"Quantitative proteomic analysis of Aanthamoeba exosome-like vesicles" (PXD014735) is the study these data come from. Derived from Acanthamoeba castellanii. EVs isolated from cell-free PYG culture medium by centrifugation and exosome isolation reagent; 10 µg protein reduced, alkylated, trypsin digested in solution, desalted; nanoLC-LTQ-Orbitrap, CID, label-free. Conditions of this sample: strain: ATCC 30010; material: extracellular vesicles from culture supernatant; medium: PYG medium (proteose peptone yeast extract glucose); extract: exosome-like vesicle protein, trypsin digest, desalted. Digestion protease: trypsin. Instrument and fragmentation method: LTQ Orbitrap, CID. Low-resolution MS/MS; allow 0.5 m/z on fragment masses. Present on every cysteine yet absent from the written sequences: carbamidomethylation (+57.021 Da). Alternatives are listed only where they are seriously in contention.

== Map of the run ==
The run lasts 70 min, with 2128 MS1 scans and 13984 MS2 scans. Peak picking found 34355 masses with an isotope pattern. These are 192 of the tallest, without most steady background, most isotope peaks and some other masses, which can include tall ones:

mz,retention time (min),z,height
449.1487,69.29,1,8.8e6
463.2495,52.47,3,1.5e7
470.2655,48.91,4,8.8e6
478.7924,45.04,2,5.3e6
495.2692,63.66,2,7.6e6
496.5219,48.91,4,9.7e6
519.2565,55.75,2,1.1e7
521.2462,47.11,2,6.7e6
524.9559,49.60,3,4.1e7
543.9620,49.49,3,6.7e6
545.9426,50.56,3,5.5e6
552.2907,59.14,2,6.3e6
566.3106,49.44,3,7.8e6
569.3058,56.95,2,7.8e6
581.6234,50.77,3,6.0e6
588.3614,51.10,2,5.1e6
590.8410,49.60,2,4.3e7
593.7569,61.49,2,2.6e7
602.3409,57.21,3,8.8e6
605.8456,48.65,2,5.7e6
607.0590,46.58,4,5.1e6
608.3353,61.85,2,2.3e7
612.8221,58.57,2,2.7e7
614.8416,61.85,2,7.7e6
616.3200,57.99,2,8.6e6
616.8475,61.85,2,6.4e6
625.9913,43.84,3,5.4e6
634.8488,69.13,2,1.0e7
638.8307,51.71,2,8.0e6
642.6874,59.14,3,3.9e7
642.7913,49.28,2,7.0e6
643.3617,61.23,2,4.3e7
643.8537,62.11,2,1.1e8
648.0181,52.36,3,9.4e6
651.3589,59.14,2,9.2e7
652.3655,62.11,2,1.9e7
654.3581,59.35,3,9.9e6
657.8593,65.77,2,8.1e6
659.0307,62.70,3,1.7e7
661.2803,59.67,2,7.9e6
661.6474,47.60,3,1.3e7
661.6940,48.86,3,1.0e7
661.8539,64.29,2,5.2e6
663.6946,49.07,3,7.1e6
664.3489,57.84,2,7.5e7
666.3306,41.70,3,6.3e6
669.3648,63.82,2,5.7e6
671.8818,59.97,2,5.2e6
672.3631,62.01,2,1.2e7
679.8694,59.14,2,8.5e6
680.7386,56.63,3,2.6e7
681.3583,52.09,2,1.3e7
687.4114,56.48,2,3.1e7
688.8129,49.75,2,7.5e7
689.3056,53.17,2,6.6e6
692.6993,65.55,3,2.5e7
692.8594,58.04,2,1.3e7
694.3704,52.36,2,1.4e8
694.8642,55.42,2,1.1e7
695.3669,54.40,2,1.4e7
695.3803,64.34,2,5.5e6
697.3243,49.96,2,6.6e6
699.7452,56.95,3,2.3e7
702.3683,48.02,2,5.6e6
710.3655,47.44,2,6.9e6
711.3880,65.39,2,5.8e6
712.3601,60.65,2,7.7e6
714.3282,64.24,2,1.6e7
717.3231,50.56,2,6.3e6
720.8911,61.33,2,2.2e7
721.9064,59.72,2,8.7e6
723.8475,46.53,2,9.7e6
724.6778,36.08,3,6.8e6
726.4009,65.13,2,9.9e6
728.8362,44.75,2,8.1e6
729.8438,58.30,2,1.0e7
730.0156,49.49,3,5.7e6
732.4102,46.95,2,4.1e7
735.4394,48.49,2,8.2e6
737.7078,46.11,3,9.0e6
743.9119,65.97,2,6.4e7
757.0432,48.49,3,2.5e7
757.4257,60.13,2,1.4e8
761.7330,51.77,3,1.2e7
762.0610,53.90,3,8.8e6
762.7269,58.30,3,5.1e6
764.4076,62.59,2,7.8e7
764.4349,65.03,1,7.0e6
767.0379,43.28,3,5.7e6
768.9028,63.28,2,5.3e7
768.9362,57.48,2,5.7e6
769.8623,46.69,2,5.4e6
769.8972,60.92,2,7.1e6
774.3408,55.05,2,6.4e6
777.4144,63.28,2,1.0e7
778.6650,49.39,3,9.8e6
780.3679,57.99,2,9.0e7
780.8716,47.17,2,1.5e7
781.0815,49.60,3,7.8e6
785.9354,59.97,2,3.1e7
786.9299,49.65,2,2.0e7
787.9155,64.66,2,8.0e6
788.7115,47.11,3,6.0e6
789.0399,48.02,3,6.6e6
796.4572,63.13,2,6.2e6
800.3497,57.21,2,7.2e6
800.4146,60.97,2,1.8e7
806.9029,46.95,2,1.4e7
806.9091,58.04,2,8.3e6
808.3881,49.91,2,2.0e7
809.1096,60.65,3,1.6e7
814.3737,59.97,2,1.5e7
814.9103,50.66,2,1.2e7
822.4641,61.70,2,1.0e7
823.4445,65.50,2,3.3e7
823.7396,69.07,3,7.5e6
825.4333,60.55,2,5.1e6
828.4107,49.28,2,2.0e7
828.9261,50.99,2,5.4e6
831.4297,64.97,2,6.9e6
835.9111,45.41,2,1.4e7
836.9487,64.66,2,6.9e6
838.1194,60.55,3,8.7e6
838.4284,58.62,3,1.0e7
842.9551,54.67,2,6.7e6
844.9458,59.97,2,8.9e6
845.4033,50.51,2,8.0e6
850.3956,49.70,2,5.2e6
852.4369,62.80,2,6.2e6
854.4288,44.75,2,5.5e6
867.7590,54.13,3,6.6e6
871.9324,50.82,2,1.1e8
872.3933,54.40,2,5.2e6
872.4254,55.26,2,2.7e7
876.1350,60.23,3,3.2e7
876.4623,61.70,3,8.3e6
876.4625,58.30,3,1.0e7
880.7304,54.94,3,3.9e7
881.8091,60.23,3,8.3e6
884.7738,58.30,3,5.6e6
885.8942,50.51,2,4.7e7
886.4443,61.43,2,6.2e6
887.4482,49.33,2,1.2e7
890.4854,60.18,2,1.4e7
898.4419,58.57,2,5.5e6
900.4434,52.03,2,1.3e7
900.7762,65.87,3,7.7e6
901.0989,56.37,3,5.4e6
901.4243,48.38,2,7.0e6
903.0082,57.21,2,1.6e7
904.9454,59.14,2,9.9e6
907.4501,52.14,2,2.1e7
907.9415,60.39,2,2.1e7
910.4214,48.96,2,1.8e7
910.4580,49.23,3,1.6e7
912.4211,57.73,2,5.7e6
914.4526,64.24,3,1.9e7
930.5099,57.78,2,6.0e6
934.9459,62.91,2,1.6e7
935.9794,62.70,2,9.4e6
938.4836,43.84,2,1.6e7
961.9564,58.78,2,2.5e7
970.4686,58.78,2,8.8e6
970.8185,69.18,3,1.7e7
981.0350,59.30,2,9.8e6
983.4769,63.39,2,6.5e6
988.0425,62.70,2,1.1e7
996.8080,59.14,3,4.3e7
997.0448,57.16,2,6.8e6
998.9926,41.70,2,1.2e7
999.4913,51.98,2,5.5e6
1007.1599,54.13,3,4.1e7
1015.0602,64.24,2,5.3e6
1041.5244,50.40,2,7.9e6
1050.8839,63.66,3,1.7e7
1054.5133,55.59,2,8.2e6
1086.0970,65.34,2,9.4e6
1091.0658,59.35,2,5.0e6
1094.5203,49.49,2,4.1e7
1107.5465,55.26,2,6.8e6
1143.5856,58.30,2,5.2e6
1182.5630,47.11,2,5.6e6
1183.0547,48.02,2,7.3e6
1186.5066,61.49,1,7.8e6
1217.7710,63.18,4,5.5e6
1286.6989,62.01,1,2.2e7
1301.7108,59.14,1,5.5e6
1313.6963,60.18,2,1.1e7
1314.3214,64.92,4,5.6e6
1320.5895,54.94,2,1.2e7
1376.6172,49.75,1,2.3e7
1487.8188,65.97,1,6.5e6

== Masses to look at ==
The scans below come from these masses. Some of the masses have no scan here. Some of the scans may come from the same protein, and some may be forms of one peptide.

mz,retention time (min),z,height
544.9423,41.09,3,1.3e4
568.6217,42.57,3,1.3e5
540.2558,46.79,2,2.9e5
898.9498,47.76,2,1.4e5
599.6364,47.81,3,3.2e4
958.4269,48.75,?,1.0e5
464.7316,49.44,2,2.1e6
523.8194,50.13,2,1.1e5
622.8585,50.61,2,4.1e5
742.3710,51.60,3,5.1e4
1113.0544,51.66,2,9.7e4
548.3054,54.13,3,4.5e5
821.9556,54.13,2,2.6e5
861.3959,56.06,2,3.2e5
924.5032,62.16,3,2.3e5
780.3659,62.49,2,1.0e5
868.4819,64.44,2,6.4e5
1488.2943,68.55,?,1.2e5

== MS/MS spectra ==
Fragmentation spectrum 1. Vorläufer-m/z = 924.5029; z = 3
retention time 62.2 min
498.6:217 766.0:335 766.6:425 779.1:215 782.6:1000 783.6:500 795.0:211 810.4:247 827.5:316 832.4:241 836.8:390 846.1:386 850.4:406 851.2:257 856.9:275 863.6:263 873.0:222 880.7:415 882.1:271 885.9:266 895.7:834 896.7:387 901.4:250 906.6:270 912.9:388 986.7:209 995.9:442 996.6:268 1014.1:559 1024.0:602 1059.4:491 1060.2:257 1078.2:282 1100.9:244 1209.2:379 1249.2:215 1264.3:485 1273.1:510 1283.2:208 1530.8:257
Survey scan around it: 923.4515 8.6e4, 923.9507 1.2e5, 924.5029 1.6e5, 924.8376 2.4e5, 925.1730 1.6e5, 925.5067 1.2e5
Interpretation: VQQADIAASN(deam)GAIHALESVLPLPGSLAK (more likely than not, 70%)
From: Fasciclin domain containing protein (ACA1_178240, L8GT58), if the peptide is right
Peak annotations:
y8: 782.6
y9: 895.7
y21^2: 1024.0
y26^2: 1273.1
y8+i: 783.6
y22^2: 1059.4
b20^2: 995.9
y15^2: 766.6
b18-H2O^2: 880.7
y9+i: 896.7
b17^2: 846.1
b22^2: 1100.9
b20-H2O^2: 986.7

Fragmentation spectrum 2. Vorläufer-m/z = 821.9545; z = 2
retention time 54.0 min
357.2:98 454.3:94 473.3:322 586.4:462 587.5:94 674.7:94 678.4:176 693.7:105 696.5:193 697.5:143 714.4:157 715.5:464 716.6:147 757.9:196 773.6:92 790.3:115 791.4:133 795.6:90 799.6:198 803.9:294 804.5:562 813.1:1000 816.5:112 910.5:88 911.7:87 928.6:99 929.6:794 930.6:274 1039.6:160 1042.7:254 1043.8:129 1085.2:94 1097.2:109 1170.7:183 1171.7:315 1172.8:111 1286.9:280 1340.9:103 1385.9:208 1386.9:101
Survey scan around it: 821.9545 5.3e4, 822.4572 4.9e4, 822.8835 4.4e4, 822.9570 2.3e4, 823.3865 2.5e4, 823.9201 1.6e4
Interpretation: EKVDEILTELGIQR (almost certain, 99%)
From: ABC2 type transporter superfamily protein (ACA1_113820, L8H6F0)
Peak annotations:
precursor-H2O^2: 813.1
y8: 929.6
y6: 715.5
y5: 586.4
y4: 473.3
y10: 1171.7
y8+i: 930.6
y9: 1042.7
y12: 1385.9
y7-NH3 or a7: 799.6
b6-H2O: 696.5
b10: 1170.7
b9-H2O: 1039.6
b6: 714.4
y6+i: 716.6
y9+i: 1043.8
y7: 816.5
y10+i: 1172.8
y12^2: 693.7
b12: 1340.9
y12+i: 1386.9
b8: 928.6
b3: 357.2
y5+i: 587.5
b4-H2O: 454.3
b8-H2O: 910.5

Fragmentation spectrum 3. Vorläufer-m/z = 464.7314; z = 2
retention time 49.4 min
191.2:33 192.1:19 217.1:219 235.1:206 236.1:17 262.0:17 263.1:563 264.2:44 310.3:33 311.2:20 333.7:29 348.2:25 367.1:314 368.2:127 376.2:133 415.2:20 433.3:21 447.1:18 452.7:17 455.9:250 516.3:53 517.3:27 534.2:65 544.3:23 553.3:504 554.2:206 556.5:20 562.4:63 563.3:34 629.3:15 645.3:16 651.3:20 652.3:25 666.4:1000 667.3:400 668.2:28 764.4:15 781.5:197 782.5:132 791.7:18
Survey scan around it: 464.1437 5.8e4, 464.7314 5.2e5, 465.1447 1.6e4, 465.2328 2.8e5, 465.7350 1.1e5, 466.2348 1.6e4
Interpretation: FDLWGYK (almost certain, 99%)
From: Uncharacterized protein (ACA1_203710, L8GTS0)
Peak annotations:
y5: 666.4
b2: 263.1
y4: 553.3
y5+i: 667.3
y3: 367.1
precursor-H2O^2: 455.9
a2: 235.1
y4+i: 554.2
y6: 781.5
b3: 376.2
a4: 534.2
b4: 562.4
y2: 310.3
y5^2: 333.7
a3: 348.2
b4-H2O: 544.3

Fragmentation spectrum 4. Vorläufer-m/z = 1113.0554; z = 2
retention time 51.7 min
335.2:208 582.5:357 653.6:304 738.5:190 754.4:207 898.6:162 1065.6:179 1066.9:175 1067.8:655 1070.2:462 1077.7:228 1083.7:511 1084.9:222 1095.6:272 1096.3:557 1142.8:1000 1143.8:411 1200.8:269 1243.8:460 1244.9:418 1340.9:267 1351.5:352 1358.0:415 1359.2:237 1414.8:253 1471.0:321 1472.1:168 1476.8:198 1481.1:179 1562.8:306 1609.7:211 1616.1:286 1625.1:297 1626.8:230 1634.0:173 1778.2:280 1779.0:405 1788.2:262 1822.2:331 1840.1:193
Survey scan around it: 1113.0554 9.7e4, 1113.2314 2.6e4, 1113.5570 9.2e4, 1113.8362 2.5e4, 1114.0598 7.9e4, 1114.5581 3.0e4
Interpretation: NYGIGSYLNTPFSGTAPVPNR (almost certain, 99%)
From: beta-glucosidase (ACA1_248220, L8GZ68)
Peak annotations:
y11: 1142.8
b10: 1083.7
y12: 1243.8
y12+i: 1244.9
y13: 1358.0
y11+i: 1143.8
y5: 582.5
y14: 1471.0
y6: 653.6
y17: 1778.2
y13-NH3: 1340.9
b13: 1414.8
y13+i: 1359.2
b16-NH3: 1626.8
b3: 335.2
y7: 754.4
b18: 1840.1
b7-NH3: 738.5
b10-H2O: 1065.6
y15: 1634.0
y14+i: 1472.1
y9: 898.6

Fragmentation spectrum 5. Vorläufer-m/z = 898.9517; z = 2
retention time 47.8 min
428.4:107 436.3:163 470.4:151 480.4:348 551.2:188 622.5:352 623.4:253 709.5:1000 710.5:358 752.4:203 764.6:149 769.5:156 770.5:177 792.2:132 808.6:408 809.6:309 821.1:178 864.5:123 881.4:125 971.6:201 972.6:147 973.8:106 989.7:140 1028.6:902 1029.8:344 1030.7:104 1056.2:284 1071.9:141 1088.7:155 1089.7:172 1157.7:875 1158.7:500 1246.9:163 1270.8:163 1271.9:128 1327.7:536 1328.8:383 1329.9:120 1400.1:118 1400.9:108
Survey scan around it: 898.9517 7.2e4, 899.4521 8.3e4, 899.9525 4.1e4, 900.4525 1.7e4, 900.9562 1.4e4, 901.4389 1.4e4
Interpretation: GVNQAGIEGYVSAAGFTR (almost certain, 99%)
From: Papain family cysteine protease subfamily protein (ACA1_159080, L8HA64)
Peak annotations:
y7: 709.5
y10: 1028.6
y11: 1157.7
y13: 1327.7
y11+i: 1158.7
y8: 808.6
y13+i: 1328.8
y7+i: 710.5
y6: 622.5
y4: 480.4
y10+i: 1029.8
b8-NH3: 752.4
y9: 971.6
y16^2: 821.1
y12: 1270.8
b8: 769.5
b11: 1088.7
b5: 470.4
y9+i: 972.6
b10: 989.7
y12+i: 1271.9

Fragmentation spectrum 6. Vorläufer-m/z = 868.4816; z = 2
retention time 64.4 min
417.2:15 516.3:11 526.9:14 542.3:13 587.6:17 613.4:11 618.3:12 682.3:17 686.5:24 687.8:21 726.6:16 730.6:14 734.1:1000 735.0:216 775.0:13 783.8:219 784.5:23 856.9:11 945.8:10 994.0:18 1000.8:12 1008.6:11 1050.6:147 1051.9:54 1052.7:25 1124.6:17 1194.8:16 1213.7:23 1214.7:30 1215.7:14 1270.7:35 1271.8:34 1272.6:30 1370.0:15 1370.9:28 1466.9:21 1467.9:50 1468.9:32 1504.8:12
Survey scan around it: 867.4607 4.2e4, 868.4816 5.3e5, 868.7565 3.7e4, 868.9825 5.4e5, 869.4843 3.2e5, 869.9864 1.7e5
Interpretation: VAVPVGYPNILAYFGR (almost certain, 99%)
From: Uncharacterized protein (ACA1_203710, L8GTS0)
Peak annotations:
y13^2: 734.1
y14^2: 783.8
y9: 1050.6
y11: 1270.7
y11+i: 1271.8
b7: 686.5
y10: 1213.7
y13: 1466.9
b12: 1194.8
y5: 613.4

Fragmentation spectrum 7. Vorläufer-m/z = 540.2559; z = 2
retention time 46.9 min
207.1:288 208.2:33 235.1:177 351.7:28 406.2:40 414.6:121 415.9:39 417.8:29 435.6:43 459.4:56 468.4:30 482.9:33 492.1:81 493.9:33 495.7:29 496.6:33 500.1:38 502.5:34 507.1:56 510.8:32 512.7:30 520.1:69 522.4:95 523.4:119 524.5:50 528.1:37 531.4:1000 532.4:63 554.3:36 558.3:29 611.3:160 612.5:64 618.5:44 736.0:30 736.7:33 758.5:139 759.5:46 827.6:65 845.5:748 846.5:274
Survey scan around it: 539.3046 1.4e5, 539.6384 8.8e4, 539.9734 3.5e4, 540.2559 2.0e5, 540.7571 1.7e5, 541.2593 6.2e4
Interpretation: SFSFSFETK (almost certain, 99%)
From: Uncharacterized protein (ACA1_273220, L8GI33)
Peak annotations:
precursor-H2O^2: 531.4
y7: 845.5
a2: 207.1
y7+i: 846.5
b2: 235.1
y5: 611.3
y6: 758.5
y7-H2O: 827.6
y5+i: 612.5
y6+i: 759.5

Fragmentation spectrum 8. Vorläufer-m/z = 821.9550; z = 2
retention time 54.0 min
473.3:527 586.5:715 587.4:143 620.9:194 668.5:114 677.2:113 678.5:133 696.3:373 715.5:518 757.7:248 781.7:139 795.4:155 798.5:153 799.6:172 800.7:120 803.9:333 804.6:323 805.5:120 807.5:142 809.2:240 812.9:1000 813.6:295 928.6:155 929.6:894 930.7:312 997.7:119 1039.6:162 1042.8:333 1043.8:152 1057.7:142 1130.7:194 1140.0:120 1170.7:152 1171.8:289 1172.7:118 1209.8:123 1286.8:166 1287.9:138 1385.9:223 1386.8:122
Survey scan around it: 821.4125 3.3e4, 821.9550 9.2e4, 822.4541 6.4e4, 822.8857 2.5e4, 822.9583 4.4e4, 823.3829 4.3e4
Same precursor as scan 2 and at about the same time. Recurring here: that scan's b10, y4, y5, y6, y8, y9, y10 and y12.
Interpretation: EKVDEILTELGIQR (almost certain, 99%)
From: ABC2 type transporter superfamily protein (ACA1_113820, L8H6F0)
Peak annotations:
precursor-H2O^2: 812.9
y8: 929.6
y5: 586.5
y4: 473.3
y6: 715.5
y9: 1042.8
y8+i: 930.7
y10: 1171.8
y13^2: 757.7
y12: 1385.9
y7-NH3 or a7: 799.6
y11: 1286.8
b9-H2O: 1039.6
b8: 928.6
y7-H2O: 798.5
y9+i: 1043.8
b10: 1170.7
y5+i: 587.4
b9: 1057.7
y11+i: 1287.9
b11-H2O: 1209.8
y12+i: 1386.8
y10+i: 1172.7

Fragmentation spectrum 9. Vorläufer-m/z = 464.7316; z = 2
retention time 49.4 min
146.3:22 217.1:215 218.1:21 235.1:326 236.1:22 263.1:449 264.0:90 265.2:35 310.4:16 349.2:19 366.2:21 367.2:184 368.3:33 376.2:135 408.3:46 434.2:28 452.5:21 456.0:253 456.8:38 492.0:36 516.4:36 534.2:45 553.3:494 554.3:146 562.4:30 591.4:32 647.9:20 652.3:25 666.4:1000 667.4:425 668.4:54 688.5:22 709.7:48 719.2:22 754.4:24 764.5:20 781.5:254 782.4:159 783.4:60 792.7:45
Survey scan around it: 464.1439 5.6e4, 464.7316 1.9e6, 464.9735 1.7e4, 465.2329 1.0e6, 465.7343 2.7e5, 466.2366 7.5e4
The same precursor as scan 3 and at about the same time. Shared peaks include that scan's b2, b3, b4, y3, y4, y5 and y6.
Interpretation: FDLWGYK (almost certain, 99%)
From: Uncharacterized protein (ACA1_203710, L8GTS0)
Peak annotations:
y5: 666.4
y4: 553.3
b2: 263.1
y5+i: 667.4
a2: 235.1
y6: 781.5
precursor-H2O^2: 456.0
y3: 367.2
b6: 782.4
y4+i: 554.3
b3: 376.2
b6+i: 783.4
y3+i: 368.3
b4: 562.4
a6: 754.4
y3-H2O: 349.2

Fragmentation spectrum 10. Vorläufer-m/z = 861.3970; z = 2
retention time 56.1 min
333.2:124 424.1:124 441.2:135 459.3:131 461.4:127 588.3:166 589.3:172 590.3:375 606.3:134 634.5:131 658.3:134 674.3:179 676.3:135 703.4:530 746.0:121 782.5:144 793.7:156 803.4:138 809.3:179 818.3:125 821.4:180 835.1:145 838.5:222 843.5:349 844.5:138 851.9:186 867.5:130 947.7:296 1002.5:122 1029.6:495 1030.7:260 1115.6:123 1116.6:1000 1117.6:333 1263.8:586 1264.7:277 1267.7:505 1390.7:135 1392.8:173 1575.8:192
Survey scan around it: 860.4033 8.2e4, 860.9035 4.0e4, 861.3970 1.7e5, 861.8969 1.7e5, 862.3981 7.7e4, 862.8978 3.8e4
Interpretation: SAGNEFSYYIEQWK (almost certain, 99%)
From: Uncharacterized protein (ACA1_203710, L8GTS0)
Peak annotations:
y8: 1116.6
y9: 1263.8
y5: 703.4
y7: 1029.6
y4: 590.3
y8+i: 1117.6
y9+i: 1264.7
y7+i: 1030.7
b13: 1575.8
y10: 1392.8
b6-NH3: 589.3
b6-H2O: 588.3
y12^2: 782.5
b5-H2O: 441.2
b7-NH3: 676.3
b6: 606.3
b5: 459.3
y3: 461.4
y13^2: 818.3
y2: 333.2
b10-NH3: 1115.6
b9-NH3: 1002.5

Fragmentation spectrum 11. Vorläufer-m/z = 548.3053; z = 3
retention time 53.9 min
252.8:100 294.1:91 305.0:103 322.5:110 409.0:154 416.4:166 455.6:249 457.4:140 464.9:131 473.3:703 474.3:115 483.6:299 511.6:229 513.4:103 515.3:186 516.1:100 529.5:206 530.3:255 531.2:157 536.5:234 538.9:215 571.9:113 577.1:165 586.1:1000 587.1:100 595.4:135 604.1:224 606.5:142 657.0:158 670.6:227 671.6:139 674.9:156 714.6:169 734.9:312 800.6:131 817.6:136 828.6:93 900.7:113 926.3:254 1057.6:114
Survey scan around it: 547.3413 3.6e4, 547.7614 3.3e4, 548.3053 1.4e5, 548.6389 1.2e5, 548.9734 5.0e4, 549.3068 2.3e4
Interpretation: EKVDEILTELGIQR (almost certain, 99%)
From: ABC2 type transporter superfamily protein (ACA1_113820, L8H6F0)
Peak annotations:
b10^2: 586.1
y4: 473.3
b13^2: 734.9
b9^2: 529.5
b6: 714.6
y3: 416.4
y7^2: 409.0
b8^2: 464.9
y4+i: 474.3
b9: 1057.6

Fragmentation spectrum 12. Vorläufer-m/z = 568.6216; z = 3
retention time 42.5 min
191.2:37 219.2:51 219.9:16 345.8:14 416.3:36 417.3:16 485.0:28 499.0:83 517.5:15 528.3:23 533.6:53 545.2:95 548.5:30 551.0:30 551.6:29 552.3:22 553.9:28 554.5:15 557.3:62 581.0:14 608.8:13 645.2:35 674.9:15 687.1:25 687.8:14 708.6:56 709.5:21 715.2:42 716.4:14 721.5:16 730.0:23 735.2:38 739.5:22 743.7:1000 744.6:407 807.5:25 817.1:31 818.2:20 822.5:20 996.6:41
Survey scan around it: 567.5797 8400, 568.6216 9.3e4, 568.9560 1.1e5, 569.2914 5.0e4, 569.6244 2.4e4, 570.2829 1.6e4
Interpretation: AFGGAEHLNVYELQR (almost certain, 99%)
From: Uncharacterized protein (ACA1_203710, L8GTS0)
Peak annotations:
y13^2: 743.7
y4 or y14^3: 545.2
b10^2: 499.0
y5: 708.6
b2: 219.2
y12^2: 715.2
b10: 996.6
a2: 191.2
y3: 416.3
y14^2: 817.1
y6: 807.5
y4-NH3: 528.3
y5+i: 709.5

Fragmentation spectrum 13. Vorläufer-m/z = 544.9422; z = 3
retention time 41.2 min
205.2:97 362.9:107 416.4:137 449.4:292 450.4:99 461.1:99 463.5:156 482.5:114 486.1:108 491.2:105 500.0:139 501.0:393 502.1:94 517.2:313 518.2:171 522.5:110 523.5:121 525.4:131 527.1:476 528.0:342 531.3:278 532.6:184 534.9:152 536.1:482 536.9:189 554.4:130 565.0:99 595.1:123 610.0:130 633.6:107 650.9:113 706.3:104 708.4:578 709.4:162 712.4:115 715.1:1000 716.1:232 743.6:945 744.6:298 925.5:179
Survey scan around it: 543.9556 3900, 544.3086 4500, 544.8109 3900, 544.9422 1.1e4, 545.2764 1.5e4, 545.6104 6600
Relative to scan 12, the neutral mass is about 71.04 Da lighter. The peaks in common include scan 12's y3, y5, y12^2 and y13^2. Moved by the same mass, divided by the ion's charge: scan 12's b10 to 925.5 (b9 here), b10^2 to 463.5 (b9^2 here).
Interpretation: FGGAEHLNVYELQR (almost certain, 99%)
From: Uncharacterized protein (ACA1_203710, L8GTS0)
Peak annotations:
y12^2: 715.1
y13^2: 743.6
y5: 708.4
b9: 925.5
y5+i: 709.4
b9^2: 463.5
y3: 416.4
b7: 712.4
y10^2: 650.9
b2: 205.2

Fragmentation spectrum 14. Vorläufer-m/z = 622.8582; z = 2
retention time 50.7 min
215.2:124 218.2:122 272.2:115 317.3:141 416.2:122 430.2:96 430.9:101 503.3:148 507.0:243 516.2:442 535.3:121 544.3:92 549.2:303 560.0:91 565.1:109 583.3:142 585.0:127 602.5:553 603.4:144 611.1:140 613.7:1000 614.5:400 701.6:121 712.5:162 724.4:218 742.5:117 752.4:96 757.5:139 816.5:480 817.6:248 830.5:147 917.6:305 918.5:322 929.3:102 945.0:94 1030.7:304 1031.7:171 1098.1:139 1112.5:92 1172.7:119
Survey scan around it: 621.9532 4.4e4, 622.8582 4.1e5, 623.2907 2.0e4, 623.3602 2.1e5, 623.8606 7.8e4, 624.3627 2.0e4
Interpretation: VDLTDVVSVVAK (almost certain, 99%)
From: Uncharacterized protein (ACA1_273220, L8GI33)
Peak annotations:
precursor-H2O^2: 613.7
y6: 602.5
y8: 816.5
y10^2: 516.2
y9: 917.6
y10: 1030.7
y8+i: 817.6
y10-H2O^2: 507.0
b7-H2O: 724.4
y10+i: 1031.7
y5: 503.3
y6+i: 603.4
y3: 317.3
b2: 215.2
y2: 218.2
y4: 416.2
y7: 701.6
b7: 742.5
b5: 544.3

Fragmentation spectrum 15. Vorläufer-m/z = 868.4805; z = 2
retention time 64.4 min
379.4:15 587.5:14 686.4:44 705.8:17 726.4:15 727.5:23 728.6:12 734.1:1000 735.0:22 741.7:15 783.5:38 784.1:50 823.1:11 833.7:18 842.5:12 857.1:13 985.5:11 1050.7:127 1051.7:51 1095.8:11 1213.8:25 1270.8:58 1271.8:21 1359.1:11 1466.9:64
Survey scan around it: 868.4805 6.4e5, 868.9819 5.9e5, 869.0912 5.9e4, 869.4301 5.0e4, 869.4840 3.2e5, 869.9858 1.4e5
The same precursor as scan 6 and at about the same time. Recurring here: scan 6's b7, y9, y10, y11, y13 and y13^2.
Interpretation: VAVPVGYPNILAYFGR (highly likely, 90%)
From: Uncharacterized protein (ACA1_203710, L8GTS0)
Peak annotations:
y13^2: 734.1
y9: 1050.7
y13: 1466.9
y11: 1270.8
y9+i: 1051.7
b7: 686.4
b8: 783.5
y10: 1213.8
y11+i: 1271.8
y3: 379.4

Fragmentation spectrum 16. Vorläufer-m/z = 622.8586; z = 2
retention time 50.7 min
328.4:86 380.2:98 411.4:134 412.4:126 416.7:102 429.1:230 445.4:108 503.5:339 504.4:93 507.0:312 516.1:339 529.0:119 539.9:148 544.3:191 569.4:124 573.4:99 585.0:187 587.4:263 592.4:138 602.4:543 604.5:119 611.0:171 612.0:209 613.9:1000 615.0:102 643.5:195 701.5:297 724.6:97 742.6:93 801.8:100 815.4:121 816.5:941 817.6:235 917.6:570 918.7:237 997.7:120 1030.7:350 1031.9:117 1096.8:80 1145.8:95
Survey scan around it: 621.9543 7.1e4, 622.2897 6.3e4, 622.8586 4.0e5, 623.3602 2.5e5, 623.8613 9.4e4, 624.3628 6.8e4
Same precursor as scan 14 and at about the same time. Recurring here: that scan's b7, y5, y6, y7, y8, y9, y10 and y10^2.
Interpretation: VDLTDVVSVVAK (almost certain, 99%)
From: Uncharacterized protein (ACA1_273220, L8GI33)
Peak annotations:
precursor-H2O^2: 613.9
y8: 816.5
y9: 917.6
y6: 602.4
y10: 1030.7
y5: 503.5
y10^2: 516.1
y10-H2O^2: 507.0
y7: 701.5
y9+i: 918.7
y8+i: 817.6
b4: 429.1
b6: 643.5
b5: 544.3
b4-H2O: 411.4
y10+i: 1031.9
y11^2: 573.4
b7-H2O: 724.6
y11: 1145.8
y5+i: 504.4
b7: 742.6
b3: 328.4

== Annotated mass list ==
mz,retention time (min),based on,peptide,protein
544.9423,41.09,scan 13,FGGAEHLNVYELQR,Uncharacterized protein (L8GTS0)
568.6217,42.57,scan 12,AFGGAEHLNVYELQR,Uncharacterized protein (L8GTS0)
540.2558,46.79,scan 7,SFSFSFETK,Uncharacterized protein (L8GI33)
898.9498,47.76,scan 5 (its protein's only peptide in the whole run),GVNQAGIEGYVSAAGFTR,Papain family cysteine protease subfamily protein (L8HA64) (rests on one peptide)
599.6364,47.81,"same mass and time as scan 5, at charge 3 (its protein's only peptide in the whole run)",GVNQAGIEGYVSAAGFTR,Papain family cysteine protease subfamily protein (L8HA64) (rests on one peptide)
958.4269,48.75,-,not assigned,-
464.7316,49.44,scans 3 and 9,FDLWGYK,Uncharacterized protein (L8GTS0)
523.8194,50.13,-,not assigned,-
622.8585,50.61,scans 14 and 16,VDLTDVVSVVAK,Uncharacterized protein (L8GI33)
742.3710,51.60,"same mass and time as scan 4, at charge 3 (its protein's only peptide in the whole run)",NYGIGSYLNTPFSGTAPVPNR,beta-glucosidase (L8GZ68) (rests on one peptide)
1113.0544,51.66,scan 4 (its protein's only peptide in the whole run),NYGIGSYLNTPFSGTAPVPNR,beta-glucosidase (L8GZ68) (rests on one peptide)
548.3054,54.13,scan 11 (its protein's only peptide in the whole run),EKVDEILTELGIQR,ABC2 type transporter superfamily protein (L8H6F0) (rests on one peptide)
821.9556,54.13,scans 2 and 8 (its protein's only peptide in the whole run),EKVDEILTELGIQR,ABC2 type transporter superfamily protein (L8H6F0) (rests on one peptide)
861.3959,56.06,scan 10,SAGNEFSYYIEQWK,Uncharacterized protein (L8GTS0)
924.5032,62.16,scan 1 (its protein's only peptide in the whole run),VQQADIAASN(deam)GAIHALESVLPLPGSLAK (uncertain),"Fasciclin domain containing protein (L8GT58), if the peptide is right (rests on one peptide)"
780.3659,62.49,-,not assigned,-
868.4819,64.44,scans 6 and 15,VAVPVGYPNILAYFGR,Uncharacterized protein (L8GTS0)
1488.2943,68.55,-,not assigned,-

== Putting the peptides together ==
- Scans 3, 6, 9, 10, 12, 13 and 15: 5 peptides of Uncharacterized protein (ACA1_203710, L8GTS0). These scans cover residues 65-79, 131-137, 145-160 and 162-175 of its 195 residues.
- Scans 7, 14 and 16: 2 peptides of Uncharacterized protein (ACA1_273220, L8GI33). These scans cover residues 157-168 and 264-272 of its 324 residues.